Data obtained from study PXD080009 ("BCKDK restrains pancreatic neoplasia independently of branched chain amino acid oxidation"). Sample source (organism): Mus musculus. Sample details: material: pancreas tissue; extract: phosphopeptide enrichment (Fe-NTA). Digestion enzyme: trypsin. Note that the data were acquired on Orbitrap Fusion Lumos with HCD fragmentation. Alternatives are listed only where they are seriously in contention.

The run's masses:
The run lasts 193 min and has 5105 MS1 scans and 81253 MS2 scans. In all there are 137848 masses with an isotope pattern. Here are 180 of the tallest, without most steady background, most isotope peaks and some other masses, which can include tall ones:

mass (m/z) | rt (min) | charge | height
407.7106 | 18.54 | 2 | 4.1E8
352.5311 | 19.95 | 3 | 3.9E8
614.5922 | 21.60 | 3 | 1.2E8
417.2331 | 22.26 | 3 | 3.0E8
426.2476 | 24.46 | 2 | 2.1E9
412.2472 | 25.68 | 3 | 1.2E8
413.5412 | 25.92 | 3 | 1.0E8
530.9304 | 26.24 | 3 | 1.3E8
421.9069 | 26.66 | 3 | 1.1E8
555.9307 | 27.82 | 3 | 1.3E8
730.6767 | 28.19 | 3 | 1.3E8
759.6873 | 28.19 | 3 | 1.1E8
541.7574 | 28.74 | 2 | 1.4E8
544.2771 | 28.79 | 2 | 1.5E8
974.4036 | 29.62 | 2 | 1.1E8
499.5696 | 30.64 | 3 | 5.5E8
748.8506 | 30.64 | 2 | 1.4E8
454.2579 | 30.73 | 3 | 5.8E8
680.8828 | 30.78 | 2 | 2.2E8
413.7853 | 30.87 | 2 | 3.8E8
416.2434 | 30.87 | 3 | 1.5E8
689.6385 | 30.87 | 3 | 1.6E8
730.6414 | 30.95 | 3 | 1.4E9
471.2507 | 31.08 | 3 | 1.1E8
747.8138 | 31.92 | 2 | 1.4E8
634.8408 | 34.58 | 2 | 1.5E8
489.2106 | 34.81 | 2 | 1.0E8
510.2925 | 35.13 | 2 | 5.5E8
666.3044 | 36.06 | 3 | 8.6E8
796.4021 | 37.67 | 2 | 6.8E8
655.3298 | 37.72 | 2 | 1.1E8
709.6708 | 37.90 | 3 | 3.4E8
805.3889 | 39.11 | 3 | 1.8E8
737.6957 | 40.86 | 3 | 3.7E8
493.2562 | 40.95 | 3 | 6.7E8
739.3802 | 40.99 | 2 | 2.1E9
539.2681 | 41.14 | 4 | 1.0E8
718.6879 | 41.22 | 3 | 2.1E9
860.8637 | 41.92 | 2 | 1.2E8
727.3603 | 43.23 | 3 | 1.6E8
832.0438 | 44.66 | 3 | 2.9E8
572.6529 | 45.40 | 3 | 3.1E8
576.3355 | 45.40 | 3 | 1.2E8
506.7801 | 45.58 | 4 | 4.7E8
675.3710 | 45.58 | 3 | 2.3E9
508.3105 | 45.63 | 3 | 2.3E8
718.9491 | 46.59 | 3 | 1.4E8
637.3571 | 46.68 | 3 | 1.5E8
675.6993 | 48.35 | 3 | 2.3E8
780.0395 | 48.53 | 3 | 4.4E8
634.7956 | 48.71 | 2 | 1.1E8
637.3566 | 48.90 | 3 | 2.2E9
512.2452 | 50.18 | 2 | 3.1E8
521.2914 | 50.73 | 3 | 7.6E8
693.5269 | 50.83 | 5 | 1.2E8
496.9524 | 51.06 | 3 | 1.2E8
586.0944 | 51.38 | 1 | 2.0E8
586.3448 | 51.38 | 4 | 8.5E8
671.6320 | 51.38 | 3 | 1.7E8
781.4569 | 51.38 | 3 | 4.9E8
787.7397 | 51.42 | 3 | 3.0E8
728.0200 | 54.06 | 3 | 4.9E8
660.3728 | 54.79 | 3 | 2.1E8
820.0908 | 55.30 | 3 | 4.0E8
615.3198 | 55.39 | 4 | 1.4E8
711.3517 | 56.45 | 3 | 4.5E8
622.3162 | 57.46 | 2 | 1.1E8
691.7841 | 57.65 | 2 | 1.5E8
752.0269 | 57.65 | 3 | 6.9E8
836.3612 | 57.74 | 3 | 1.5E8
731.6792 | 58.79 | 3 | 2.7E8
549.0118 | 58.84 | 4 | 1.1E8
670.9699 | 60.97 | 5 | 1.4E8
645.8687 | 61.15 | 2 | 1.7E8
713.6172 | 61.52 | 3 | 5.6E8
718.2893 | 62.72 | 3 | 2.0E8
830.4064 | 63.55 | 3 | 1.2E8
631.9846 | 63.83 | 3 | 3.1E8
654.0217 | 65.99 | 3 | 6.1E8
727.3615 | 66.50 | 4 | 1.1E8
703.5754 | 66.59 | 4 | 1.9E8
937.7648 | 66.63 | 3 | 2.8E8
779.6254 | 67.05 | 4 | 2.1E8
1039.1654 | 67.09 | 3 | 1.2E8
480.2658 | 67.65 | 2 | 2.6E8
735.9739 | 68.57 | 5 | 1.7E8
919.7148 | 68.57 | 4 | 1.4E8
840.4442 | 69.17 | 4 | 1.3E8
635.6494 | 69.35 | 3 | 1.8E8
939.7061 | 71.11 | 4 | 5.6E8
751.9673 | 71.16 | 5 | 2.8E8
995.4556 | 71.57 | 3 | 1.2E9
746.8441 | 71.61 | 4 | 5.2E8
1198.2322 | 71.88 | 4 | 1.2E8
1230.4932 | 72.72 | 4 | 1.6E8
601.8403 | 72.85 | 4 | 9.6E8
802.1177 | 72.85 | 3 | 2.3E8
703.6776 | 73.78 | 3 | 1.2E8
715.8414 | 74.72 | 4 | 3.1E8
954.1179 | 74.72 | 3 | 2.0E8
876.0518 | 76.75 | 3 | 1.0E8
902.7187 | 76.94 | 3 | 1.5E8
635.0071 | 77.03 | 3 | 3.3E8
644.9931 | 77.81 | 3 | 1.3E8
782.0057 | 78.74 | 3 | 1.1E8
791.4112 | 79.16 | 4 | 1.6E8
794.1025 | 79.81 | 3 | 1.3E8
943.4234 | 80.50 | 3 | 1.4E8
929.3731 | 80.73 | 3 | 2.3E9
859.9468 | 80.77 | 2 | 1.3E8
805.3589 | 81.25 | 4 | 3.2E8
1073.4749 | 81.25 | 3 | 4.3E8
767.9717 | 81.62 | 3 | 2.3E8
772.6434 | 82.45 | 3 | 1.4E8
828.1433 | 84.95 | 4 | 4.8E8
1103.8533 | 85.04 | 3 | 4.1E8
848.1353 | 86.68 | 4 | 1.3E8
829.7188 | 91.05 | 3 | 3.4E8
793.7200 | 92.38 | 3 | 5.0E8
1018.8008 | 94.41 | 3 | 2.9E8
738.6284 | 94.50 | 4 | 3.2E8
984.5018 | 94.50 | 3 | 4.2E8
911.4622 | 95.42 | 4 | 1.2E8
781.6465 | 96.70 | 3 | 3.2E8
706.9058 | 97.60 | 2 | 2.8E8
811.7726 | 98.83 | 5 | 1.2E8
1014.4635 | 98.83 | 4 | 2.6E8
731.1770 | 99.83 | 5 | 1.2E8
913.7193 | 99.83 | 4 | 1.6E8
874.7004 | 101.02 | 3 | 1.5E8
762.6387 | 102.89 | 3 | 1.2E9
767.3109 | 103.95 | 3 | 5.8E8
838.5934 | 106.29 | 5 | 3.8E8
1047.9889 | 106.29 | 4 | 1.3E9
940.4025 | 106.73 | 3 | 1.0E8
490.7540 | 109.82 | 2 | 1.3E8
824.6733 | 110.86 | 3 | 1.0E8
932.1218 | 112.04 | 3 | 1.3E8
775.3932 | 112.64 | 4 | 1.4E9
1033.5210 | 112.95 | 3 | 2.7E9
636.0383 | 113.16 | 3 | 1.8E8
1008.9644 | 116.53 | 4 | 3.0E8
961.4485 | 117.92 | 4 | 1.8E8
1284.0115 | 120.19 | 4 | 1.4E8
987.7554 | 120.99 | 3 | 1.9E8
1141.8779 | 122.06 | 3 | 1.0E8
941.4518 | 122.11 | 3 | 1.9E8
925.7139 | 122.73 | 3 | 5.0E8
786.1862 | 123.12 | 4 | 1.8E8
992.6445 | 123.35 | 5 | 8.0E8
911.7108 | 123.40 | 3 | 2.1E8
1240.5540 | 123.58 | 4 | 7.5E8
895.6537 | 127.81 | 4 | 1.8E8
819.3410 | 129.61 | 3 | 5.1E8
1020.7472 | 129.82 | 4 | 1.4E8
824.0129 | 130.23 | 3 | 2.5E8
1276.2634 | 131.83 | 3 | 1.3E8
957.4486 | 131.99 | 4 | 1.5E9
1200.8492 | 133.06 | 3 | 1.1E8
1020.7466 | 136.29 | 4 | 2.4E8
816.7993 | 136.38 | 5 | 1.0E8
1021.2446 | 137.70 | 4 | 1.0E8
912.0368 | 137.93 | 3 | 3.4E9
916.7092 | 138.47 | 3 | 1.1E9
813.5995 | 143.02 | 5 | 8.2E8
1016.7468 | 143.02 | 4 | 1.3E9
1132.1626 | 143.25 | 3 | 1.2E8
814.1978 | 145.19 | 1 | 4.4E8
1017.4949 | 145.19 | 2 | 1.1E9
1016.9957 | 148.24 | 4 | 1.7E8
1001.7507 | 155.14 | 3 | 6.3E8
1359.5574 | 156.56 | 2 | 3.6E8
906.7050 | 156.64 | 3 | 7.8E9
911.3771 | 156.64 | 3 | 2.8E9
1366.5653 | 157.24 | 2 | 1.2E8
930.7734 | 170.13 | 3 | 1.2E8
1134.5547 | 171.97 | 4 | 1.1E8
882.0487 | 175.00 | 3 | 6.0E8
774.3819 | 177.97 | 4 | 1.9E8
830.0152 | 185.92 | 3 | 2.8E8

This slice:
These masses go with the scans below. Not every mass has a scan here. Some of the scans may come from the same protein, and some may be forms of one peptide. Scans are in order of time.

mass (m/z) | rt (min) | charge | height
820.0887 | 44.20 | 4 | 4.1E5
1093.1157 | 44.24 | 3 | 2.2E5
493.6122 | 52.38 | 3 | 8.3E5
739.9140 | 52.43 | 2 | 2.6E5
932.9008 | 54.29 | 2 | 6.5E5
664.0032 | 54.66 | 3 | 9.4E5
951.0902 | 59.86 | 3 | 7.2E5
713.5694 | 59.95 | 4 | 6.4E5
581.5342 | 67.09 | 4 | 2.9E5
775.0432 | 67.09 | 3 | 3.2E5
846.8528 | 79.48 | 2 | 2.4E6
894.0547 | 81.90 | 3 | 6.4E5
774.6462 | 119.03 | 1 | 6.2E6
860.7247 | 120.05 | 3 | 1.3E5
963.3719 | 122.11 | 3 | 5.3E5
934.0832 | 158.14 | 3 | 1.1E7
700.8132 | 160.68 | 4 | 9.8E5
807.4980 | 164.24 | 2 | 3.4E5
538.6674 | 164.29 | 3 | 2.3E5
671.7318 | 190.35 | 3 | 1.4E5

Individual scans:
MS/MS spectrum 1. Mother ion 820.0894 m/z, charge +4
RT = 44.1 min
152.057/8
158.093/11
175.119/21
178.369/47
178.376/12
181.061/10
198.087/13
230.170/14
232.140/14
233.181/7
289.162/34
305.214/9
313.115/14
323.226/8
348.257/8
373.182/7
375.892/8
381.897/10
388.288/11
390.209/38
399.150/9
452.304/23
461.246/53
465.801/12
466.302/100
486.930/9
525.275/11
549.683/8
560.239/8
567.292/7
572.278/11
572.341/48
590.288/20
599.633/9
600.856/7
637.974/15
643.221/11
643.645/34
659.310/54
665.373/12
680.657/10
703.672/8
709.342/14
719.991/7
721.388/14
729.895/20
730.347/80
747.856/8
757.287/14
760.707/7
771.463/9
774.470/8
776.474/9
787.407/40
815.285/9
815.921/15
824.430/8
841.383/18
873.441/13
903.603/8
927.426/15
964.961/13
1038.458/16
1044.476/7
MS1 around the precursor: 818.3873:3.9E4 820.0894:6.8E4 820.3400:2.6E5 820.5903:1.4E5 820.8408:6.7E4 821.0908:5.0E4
Assignments:
y_1 175.119
y_2 232.140
y_3 289.162
y_4 390.209
y_5 461.246
y_6 590.288
y_7 757.287
b_3^2+ 466.302
b_5^2+ 572.341
b_5^3+ 381.897
b_6^2+ 600.856
b_7^2+ 665.373
b_8^2+ 729.895
b_8^3+ 486.930
b_9^2+ 787.407
b_9^3+ 525.275
b_10^2+ 815.921
y_1-NH3 158.093
y_4-NH3 373.182
y_6-H2O 572.278
y_7-H3PO4 659.310
y_8-H3PO4 730.347
b_8-NH3^2+ 721.388
b_13-H3PO4^2+ 964.961
a_3 903.603
internal-PDGE 399.150
internal-PDGEED 643.221
tag ion 305.214
Putative IDs: {"(tmtpro)-GK(tmtpro)HPDGEEDGNS(ph)DQS(ph)QAS(ph)EATGGR": "good"}

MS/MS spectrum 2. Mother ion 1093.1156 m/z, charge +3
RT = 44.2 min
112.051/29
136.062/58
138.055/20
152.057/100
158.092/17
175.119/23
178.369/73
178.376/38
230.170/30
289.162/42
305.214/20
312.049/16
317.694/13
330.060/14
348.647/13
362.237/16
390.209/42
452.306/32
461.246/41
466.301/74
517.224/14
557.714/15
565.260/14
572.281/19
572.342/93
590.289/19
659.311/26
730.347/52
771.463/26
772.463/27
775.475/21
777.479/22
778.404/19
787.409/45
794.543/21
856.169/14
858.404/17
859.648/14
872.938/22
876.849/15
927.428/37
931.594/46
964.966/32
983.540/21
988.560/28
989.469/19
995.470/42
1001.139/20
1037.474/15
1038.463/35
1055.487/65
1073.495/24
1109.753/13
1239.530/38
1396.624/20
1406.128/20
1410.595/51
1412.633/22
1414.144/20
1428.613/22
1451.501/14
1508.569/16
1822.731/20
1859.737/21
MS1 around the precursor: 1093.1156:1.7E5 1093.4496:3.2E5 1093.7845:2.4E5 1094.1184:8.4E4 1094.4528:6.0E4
The same neutral mass as scan 1, at another charge and at about the same time. Shared peaks include that scan's b_3^2+, b_5^2+, b_9^2+, y_1, y_3, y_4, y_5 and y_6.
Assignments:
y_1 175.119
y_3 289.162
y_4 390.209
y_5 461.246
y_6 590.289
b_1 362.237
b_2 794.543
b_3 931.594
b_3^2+ 466.301
b_5^2+ 572.342
b_9^2+ 787.409
b_11^2+ 872.938
y_1-NH3 158.092
y_6-H2O 572.281
y_7-H3PO4 659.311
y_8-H3PO4 730.347
y_9-H3PO4 858.404
b_9-H2O^2+ 778.404
b_13-H3PO4^2+ 964.966
tag ion 305.214
Putative IDs: {"(tmtpro)-GK(tmtpro)HPDGEEDGNS(ph)DQS(ph)QAS(ph)EATGGR": "good"}

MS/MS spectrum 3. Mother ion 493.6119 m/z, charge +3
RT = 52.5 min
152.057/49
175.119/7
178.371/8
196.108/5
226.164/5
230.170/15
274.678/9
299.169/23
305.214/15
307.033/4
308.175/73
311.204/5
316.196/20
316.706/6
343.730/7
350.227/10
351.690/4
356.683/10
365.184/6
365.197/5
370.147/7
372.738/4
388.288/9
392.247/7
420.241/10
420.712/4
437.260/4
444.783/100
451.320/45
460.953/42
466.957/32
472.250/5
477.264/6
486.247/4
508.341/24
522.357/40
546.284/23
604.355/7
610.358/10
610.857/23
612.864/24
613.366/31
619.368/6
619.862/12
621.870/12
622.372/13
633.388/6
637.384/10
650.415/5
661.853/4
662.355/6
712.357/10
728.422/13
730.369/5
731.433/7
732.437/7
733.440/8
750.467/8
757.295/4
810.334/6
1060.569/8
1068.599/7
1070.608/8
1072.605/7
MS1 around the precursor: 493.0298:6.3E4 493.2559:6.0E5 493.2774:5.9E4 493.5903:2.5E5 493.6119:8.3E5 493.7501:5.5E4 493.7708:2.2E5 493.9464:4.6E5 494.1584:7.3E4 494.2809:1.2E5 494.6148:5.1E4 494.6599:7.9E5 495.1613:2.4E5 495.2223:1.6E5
Assignments:
y_1 451.320
y_1^2+ 226.164
y_2 508.341
y_3 637.384
y_4 750.467
b_1 392.247
b_2^2+ 274.678
b_3^2+ 365.184
b_5^2+ 486.247
y_3-H2O 619.368
y_4-NH3 733.440
b_3-H3PO4^2+ 316.196
b_4-H3PO4^2+ 372.738
b_5-H3PO4^2+ 437.260
parent-H3PO4^3+ 460.953
tag ion 305.214
Putative IDs: {"(tmtpro)-SRT(ph)LEGK(tmtpro)": "firm"}

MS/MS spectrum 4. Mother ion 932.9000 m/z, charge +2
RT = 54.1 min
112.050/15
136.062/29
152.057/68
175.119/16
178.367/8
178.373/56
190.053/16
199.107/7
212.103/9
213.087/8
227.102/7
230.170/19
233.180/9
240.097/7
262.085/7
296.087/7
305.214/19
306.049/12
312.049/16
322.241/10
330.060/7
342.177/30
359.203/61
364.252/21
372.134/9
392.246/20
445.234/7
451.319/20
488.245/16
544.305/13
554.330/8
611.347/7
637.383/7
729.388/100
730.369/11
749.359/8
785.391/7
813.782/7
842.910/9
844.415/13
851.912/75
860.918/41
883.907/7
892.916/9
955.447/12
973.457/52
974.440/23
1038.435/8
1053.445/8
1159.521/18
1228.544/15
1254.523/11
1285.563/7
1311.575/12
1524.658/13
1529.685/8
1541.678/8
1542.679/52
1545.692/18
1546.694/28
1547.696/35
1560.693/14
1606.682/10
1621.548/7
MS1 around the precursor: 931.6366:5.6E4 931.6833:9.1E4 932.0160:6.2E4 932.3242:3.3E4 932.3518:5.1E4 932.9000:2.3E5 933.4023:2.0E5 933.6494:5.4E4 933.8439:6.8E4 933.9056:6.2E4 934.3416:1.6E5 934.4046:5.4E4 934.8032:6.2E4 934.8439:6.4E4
Assignments:
y_1 175.119
y_3 359.203
y_4 488.245
y_6 729.388
y_7 844.415
y_8 973.457
y_10 1159.521
b_1 392.246
y_3-NH3 342.177
y_8-H2O 955.447
y_11-H3PO4 1228.544
b_7-H3PO4 1038.435
a_1 364.252
parent-H3PO4^2+ 883.907
tag ion 305.214
Putative IDs: {"(tmtpro)-SM(ox)S(ph)ADEDLQEPSR": "firm"}

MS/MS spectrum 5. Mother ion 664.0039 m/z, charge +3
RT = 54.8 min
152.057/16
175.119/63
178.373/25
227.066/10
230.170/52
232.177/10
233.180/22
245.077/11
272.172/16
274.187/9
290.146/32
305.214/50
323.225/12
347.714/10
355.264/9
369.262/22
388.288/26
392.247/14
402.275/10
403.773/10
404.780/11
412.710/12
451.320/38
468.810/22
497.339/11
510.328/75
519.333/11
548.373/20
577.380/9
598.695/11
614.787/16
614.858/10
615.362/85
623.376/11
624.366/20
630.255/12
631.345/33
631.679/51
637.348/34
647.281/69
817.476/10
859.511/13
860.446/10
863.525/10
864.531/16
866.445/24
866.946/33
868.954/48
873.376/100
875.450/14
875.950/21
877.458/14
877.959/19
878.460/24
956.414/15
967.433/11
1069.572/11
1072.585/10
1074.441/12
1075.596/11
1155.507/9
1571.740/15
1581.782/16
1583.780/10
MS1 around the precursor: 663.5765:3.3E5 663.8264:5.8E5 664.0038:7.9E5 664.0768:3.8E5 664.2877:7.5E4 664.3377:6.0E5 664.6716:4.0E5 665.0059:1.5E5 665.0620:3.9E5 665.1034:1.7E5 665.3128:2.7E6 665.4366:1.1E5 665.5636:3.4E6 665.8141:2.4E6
Assignments:
y_1 175.119
y_2 290.146
y_5 647.281
y_7 873.376
b_1^2+ 369.262
b_2^2+ 404.780
b_3^2+ 468.810
y_5-NH3 630.255
y_8-H3PO4 956.414
y_10-H3PO4 1155.507
b_4-H3PO4^2+ 510.328
b_6-H3PO4^2+ 623.376
parent-H3PO4^3+ 631.345
tag ion 305.214
parent-H3PO4^3+ isotope 631.679
Putative IDs: {"(tmtpro)-K(tmtpro)AQT(ph)PEPMEDR": "firm"}

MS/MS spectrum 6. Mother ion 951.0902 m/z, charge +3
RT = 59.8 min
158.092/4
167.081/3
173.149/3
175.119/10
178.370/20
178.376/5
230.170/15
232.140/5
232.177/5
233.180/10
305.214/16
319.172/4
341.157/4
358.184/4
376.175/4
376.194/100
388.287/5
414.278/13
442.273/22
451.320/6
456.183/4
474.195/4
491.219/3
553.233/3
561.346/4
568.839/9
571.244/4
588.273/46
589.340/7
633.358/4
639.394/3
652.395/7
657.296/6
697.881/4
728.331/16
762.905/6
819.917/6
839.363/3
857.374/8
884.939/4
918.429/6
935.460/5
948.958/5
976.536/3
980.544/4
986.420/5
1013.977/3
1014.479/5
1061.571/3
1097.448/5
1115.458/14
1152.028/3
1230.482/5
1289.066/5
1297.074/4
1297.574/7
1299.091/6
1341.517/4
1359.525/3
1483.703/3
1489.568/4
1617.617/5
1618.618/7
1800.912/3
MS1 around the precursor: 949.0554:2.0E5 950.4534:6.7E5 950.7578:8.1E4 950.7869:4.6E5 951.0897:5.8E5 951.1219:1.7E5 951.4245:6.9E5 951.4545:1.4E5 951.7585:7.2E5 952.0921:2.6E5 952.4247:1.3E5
Assignments:
y_1 175.119
y_2 232.140
y_3 319.172
y_4 376.194
y_5 491.219
y_6 588.273
b_1 442.273
b_2 589.340
b_4^2+ 568.839
b_5^2+ 633.358
b_6^2+ 697.881
b_8^2+ 819.917
b_10^2+ 948.958
y_1-NH3 158.092
y_4-H2O 358.184
y_5-NH3 474.195
y_6-NH3 571.244
y_7-H3PO4 657.296
y_8-H3PO4 728.331
y_9-H3PO4 857.374
y_10-H3PO4 986.420
y_11-H3PO4 1115.458
y_12-H3PO4 1230.482
y_13-H3PO4 1359.525
y_15-H3PO4 1617.617
a_1 414.278
a_2 561.346
parent-H3PO4^3+ 918.429
tag ion 305.214
y_15-H3PO4 isotope 1618.618
Putative IDs: {"(tmtpro)-HFK(tmtpro)DEEEDEEEAS(ph)PDGSGR": "firm"}

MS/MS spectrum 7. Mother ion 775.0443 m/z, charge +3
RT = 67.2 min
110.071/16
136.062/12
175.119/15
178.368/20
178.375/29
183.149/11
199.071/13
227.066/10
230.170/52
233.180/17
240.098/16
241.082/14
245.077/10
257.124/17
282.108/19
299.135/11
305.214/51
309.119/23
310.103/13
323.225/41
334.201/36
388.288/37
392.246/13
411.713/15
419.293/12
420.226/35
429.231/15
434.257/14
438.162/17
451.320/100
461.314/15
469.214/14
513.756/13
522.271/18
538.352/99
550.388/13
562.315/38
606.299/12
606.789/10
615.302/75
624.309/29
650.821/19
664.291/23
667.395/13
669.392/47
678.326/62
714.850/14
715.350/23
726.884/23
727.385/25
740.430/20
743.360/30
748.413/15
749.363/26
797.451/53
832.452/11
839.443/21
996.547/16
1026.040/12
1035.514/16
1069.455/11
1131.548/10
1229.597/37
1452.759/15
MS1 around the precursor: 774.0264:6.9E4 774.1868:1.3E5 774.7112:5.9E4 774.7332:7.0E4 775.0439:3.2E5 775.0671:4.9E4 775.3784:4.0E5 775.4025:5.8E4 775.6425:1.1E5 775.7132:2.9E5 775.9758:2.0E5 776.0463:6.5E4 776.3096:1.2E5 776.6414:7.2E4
Assignments:
y_1 451.320
y_2 538.352
y_3 669.392
y_4 740.430
y_5 797.451
y_7 996.547
b_1 461.314
b_5^2+ 469.214
b_9^2+ 664.291
b_3-H3PO4 667.395
b_3-H3PO4^2+ 334.201
b_5-H3PO4 839.443
b_5-H3PO4^2+ 420.226
b_7-H3PO4^2+ 522.271
b_9-H3PO4 1229.597
b_9-H3PO4^2+ 615.302
b_10-H3PO4^2+ 650.821
b_11-H3PO4^2+ 714.850
b_12-H3PO4^2+ 743.360
internal-AQG 257.124
imm(H) 110.071
tag ion 305.214
b_11-H3PO4^2+ isotope 715.350
Putative IDs: {"(tmtpro)-RHS(ph)GDFGADAQGAMSK(tmtpro)": "firm"}

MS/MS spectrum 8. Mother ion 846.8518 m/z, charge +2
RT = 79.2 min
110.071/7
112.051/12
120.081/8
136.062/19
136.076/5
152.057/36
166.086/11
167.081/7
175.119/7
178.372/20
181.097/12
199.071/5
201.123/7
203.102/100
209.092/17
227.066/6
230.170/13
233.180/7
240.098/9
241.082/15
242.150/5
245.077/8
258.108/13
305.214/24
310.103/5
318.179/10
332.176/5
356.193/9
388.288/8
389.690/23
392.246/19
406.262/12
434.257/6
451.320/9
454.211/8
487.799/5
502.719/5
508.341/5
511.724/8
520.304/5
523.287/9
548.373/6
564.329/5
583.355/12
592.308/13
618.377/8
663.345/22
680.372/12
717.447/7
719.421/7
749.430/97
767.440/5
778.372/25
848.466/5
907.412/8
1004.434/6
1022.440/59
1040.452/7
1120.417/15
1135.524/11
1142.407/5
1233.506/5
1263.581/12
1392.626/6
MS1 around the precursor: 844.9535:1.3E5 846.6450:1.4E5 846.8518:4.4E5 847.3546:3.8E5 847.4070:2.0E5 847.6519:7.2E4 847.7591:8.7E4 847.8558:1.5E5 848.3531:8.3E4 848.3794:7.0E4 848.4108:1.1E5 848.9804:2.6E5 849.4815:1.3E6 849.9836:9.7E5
Assignments:
y_2 203.102
b_1 392.246
b_2 523.287
b_7 1120.417
b_8 1233.506
b_3-H3PO4 592.308
b_4-H3PO4 663.345
b_5-H3PO4 778.372
b_6-H3PO4 907.412
b_7-H3PO4 1022.440
b_8-H3PO4 1135.524
b_9-H3PO4 1263.581
b_10-H3PO4 1392.626
tag ion 305.214
Putative IDs: {"(tmtpro)-SMS(ph)ADEDLQEPS": "firm"}

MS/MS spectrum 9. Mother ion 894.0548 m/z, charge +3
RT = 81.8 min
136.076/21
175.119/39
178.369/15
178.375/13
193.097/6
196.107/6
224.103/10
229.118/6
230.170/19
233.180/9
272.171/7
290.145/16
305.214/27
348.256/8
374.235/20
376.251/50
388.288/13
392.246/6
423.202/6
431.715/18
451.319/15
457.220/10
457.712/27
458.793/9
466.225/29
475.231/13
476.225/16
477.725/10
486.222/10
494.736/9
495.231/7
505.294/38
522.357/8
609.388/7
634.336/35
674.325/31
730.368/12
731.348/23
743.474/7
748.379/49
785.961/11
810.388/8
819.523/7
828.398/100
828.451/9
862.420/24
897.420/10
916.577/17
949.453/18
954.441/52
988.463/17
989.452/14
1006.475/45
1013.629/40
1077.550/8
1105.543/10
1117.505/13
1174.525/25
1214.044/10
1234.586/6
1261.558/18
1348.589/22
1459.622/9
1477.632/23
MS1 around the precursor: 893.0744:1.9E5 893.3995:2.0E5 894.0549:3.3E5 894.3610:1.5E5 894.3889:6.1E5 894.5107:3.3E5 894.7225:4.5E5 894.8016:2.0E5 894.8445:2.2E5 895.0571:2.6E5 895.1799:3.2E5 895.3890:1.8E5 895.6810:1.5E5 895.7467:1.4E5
Assignments:
y_1 175.119
y_2 290.145
y_3 476.225
y_5 674.325
y_6 731.348
y_7 828.398
b_1 376.251
b_2 505.294
b_3 634.336
b_4 748.379
b_5 862.420
b_6 949.453
b_7 1006.475
b_8 1105.543
b_9 1234.586
y_7-H2O 810.388
y_8-H3PO4 897.420
y_9-H3PO4 954.441
y_9-H3PO4^2+ 477.725
y_10-H3PO4 1117.505
y_11-H3PO4 1174.525
y_12-H3PO4 1261.558
y_13-H3PO4 1348.589
y_14-H3PO4 1477.632
b_4-H2O 730.368
b_7-H2O 988.463
b_7-NH3 989.452
a_1 348.256
a_8 1077.550
internal-VE 229.118
imm(Y) 136.076
tag ion 305.214
Putative IDs: {"(tmtpro)-AEENNSGVESSGYGS(ph)PGPTWDR": "firm"}

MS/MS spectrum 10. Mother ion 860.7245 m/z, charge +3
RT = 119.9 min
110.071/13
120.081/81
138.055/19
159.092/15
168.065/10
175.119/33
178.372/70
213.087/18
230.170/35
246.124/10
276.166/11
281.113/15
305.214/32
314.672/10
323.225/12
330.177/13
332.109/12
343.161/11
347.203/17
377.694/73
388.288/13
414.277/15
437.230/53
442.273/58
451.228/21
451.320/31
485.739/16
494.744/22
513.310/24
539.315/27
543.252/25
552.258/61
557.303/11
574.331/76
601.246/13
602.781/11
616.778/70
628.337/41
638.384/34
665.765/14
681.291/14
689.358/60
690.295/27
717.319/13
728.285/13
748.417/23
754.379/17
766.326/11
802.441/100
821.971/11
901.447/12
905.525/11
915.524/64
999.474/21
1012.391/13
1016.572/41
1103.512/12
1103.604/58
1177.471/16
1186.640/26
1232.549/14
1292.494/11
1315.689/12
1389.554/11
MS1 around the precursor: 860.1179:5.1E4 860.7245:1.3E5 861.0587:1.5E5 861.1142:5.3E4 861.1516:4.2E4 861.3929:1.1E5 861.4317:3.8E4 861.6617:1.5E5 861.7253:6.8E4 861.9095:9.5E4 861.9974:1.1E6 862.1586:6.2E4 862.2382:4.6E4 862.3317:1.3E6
Assignments:
y_1 175.119
y_2 276.166
y_3 347.203
y_5 574.331
y_6 689.358
y_7 802.441
y_8 915.524
y_9 1016.572
y_10 1103.604
b_1 442.273
b_2 513.310
b_3 628.337
b_3^2+ 314.672
b_8^2+ 601.246
b_9^2+ 665.765
y_3-NH3 330.177
y_5-NH3 557.303
y_11-CH4SO 1186.640
y_12-CH4SO 1315.689
b_5-H3PO4 754.379
b_5-H3PO4^2+ 377.694
b_6-H3PO4 901.447
b_6-H3PO4^2+ 451.228
b_7-H3PO4^2+ 494.744
b_8-H3PO4 1103.512
b_8-H3PO4^2+ 552.258
b_9-H3PO4 1232.549
b_9-H3PO4^2+ 616.778
b_10-H3PO4^2+ 690.295
a_1 414.277
internal-SDE 332.109
internal-LDN 343.161
imm(H) 110.071
imm(F) 120.081
tag ion 305.214
Putative IDs: {"(tmtpro)-HADGS(ph)FSDEM(ox)STILDNLATR": "firm"}

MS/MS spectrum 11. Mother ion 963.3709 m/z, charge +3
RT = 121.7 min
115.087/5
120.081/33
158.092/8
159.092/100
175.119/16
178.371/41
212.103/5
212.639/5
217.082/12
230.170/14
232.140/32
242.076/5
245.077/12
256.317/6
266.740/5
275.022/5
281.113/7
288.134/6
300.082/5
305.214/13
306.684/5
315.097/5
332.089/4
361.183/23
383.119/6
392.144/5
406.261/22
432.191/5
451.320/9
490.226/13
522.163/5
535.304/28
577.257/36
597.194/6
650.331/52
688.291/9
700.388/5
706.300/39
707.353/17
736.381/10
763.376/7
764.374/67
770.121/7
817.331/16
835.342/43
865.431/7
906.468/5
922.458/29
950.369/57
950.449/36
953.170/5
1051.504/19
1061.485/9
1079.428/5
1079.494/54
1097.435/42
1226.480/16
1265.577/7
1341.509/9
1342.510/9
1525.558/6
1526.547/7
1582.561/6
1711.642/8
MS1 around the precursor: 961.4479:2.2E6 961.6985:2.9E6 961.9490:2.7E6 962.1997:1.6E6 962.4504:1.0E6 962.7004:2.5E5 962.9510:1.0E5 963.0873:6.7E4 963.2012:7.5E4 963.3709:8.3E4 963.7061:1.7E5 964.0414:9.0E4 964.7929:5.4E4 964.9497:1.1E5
Assignments:
y_1 175.119
y_2 232.140
y_3 361.183
y_4 490.226
y_5 577.257
y_6 706.300
y_7 835.342
y_8 950.369
y_9 1097.435
y_10 1226.480
y_11 1341.509
b_1 406.261
b_2 535.304
b_3 650.331
b_4 707.353
b_5 764.374
b_6 950.449
b_7 1079.494
b_8 1265.577
y_1-NH3 158.092
y_6-H2O 688.291
y_7-H2O 817.331
y_9-H2O 1079.428
y_13-H3PO4 1525.558
y_14-H3PO4 1711.642
b_7-H2O 1061.485
a_5 736.381
a_6 922.458
a_7 1051.504
internal-ES 217.082
internal-ED 245.077
internal-DEF 392.144
imm(F) 120.081
imm(W) 159.092
tag ion 305.214
y_11 isotope 1342.510
Putative IDs: {"(tmtpro)-TEDGGWEWS(ph)DDEFDEESEEGR": "firm"}

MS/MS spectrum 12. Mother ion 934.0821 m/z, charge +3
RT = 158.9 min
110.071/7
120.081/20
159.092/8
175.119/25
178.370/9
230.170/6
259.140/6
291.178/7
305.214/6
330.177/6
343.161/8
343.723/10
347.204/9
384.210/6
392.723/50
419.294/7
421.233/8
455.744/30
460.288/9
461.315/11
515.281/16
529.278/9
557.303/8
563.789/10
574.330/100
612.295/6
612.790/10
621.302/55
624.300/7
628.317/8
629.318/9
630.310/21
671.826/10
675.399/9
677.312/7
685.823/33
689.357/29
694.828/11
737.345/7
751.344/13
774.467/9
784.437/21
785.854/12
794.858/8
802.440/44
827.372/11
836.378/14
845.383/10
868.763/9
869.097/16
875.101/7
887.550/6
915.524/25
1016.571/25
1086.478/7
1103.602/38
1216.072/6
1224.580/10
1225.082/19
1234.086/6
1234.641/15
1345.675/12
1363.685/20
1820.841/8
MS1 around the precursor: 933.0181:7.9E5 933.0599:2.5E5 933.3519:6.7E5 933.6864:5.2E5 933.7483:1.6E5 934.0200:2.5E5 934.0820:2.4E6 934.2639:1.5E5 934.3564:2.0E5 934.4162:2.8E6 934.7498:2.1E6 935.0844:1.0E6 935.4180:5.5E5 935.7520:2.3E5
Against scan 10, this peptide measures about 220.07 Da heavier. The peaks in common include scan 10's y_1, y_3, y_5, y_6, y_7, y_8, y_9 and y_10.
Assignments:
y_1 175.119
y_3 347.204
y_4 460.288
y_5 574.330
y_6 689.357
y_7 802.440
y_8 915.524
y_9 1016.571
y_10 1103.602
y_11 1234.641
y_12 1363.685
b_1 461.315
b_4 784.437
b_4^2+ 392.723
b_5^2+ 421.233
y_2-NH3 259.140
y_3-NH3 330.177
y_5-NH3 557.303
y_12-H2O 1345.675
b_2-NH3^2+ 291.178
b_4-NH3^2+ 384.210
b_6-H3PO4^2+ 455.744
b_7-H3PO4^2+ 529.278
internal-LDN 343.161
imm(H) 110.071
imm(F) 120.081
tag ion 305.214
Putative IDs: {"(tmtpro)-RHADGS(ph)FS(ph)DEMSTILDNLATR": "tentative", "(tmtpro)-RHADGS(ph)FSDEMS(ph)TILDNLATR": "speculative"}

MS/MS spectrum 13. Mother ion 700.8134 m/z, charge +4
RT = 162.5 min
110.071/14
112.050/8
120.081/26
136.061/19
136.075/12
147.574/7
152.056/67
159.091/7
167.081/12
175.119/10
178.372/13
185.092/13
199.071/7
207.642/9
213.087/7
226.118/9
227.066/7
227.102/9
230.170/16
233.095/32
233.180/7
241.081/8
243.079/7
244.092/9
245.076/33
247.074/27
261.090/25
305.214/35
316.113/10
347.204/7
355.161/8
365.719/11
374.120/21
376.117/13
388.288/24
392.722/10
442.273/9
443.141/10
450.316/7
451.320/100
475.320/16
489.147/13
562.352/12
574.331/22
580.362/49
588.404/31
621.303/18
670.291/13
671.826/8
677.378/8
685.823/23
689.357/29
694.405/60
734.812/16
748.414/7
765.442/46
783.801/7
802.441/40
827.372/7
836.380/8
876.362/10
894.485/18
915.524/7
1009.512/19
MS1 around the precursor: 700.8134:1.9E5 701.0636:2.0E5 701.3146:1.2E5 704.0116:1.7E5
Against scan 10, this peptide measures about 220.07 Da heavier. The peaks in common include that scan's y_1, y_3, y_5, y_6, y_7 and y_8.
Assignments:
y_1 175.119
y_3 347.204
y_5 574.331
y_6 689.357
y_7 802.441
y_8 915.524
b_4^2+ 392.722
b_10^2+ 783.801
y_4-H2O 442.273
b_2-H2O 580.362
b_9-H3PO4^2+ 670.291
b_10-H3PO4^2+ 734.812
internal-ADG 244.092
internal-DEM 376.117
imm(H) 110.071
imm(F) 120.081
tag ion 305.214
Putative IDs: {"(tmtpro)-RHADGS(ph)FS(ph)DEMSTILDNLATR": "good"}

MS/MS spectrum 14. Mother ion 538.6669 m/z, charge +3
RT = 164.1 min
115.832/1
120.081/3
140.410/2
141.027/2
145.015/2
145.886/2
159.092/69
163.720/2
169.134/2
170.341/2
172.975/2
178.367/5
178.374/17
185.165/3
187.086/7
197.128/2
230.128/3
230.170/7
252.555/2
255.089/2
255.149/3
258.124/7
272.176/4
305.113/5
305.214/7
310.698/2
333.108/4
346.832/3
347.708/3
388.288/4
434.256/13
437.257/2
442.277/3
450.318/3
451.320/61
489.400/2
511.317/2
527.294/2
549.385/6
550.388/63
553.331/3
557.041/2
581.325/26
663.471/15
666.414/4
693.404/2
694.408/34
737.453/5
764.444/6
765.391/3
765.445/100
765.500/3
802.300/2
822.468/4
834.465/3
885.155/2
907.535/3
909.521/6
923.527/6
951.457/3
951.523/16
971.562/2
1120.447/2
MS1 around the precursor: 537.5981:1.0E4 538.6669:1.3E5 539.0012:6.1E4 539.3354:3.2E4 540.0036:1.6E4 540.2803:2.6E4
Assignments:
y_1 451.320
y_2 550.388
y_3 663.471
b_1 434.256
b_2 581.325
b_3 694.408
b_4 765.445
b_5 951.523
a_2 553.331
a_3 666.414
a_4 737.453
a_5 923.527
internal-AW-CO 230.128
internal-AW 258.124
imm(F) 120.081
imm(W) 159.092
tag ion 305.214
Putative IDs: {"(tmtpro)-EFIAWLVK(tmtpro)": "firm"}

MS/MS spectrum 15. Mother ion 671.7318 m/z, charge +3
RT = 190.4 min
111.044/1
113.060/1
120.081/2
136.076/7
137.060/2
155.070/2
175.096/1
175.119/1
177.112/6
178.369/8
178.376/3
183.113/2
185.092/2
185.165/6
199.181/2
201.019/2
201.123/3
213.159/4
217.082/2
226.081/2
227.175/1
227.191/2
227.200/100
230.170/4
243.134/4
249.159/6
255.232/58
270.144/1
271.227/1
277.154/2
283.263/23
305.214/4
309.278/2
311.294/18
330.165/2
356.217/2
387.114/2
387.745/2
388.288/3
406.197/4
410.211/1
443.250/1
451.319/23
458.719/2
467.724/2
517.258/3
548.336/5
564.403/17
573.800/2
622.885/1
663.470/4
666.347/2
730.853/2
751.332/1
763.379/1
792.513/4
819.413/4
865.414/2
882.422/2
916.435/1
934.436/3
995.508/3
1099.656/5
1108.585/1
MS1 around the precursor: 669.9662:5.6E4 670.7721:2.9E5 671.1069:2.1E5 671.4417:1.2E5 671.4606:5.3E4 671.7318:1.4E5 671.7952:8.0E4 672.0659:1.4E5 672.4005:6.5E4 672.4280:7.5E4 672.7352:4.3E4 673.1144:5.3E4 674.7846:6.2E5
Assignments:
y_1 451.319
y_2 564.403
y_3 663.470
y_4 792.513
b_2 277.154
b_3 406.197
b_5 666.347
b_7 882.422
b_8 995.508
b_9 1108.585
a_2 249.159
imm(F) 120.081
imm(Y) 136.076
tag ion 305.214
Putative IDs: {"YLEFISEIIIEVLK(tmtpro)": "firm"}

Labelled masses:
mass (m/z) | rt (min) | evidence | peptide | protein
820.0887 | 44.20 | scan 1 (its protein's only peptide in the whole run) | (tmtpro)-GK(tmtpro)HPDGEEDGNS(ph)DQS(ph)QAS(ph)EATGGR | Maged2 (rests on one peptide)
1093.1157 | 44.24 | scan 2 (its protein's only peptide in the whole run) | (tmtpro)-GK(tmtpro)HPDGEEDGNS(ph)DQS(ph)QAS(ph)EATGGR | Maged2 (rests on one peptide)
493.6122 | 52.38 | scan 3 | (tmtpro)-SRT(ph)LEGK(tmtpro) | Nelfe
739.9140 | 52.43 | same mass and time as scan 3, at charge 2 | (tmtpro)-SRT(ph)LEGK(tmtpro) | Nelfe
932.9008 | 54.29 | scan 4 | (tmtpro)-SM(ox)S(ph)ADEDLQEPSR | Nelfe
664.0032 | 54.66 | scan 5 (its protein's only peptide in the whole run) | (tmtpro)-K(tmtpro)AQT(ph)PEPMEDR | Ccdc9b (rests on one peptide)
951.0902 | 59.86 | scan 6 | (tmtpro)-HFK(tmtpro)DEEEDEEEAS(ph)PDGSGR | Zbtb7a
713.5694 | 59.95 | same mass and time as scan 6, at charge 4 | (tmtpro)-HFK(tmtpro)DEEEDEEEAS(ph)PDGSGR | Zbtb7a
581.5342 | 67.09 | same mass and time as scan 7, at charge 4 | (tmtpro)-RHS(ph)GDFGADAQGAMSK(tmtpro) | Mb
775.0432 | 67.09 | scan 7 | (tmtpro)-RHS(ph)GDFGADAQGAMSK(tmtpro) | Mb
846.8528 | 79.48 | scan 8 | (tmtpro)-SMS(ph)ADEDLQEPS | Nelfe
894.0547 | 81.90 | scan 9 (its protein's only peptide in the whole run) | (tmtpro)-AEENNSGVESSGYGS(ph)PGPTWDR | Dhx9 (rests on one peptide)
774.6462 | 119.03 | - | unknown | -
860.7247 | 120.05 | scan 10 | (tmtpro)-HADGS(ph)FSDEM(ox)STILDNLATR | Gcg
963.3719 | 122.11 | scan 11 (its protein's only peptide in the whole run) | (tmtpro)-TEDGGWEWS(ph)DDEFDEESEEGR | Oxsr1 (rests on one peptide)
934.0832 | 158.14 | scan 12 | (tmtpro)-RHADGS(ph)FS(ph)DEMSTILDNLATR (site uncertain) | Gcg
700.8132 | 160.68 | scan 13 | (tmtpro)-RHADGS(ph)FS(ph)DEMSTILDNLATR | Gcg
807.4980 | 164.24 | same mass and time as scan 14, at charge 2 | (tmtpro)-EFIAWLVK(tmtpro) | Gcg
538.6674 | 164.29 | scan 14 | (tmtpro)-EFIAWLVK(tmtpro) | Gcg
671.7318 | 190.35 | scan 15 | YLEFISEIIIEVLK(tmtpro) | Mb

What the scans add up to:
- Scans 3, 4 and 8: 3 peptides of Negative elongation factor E (Nelfe, P19426). These scans cover residues 89-95 and 113-125 of its 375 residues.
- Scans 7 and 15: 2 peptides of Myoglobin (Mb, P04247). These scans cover residues 104-117 and 119-134 of its 154 residues.
- Scans 10, 12, 13 and 14: 3 peptides of Pro-glucagon (Gcg, P55095). These scans cover residues 118-125 and 145-165 of its 180 residues.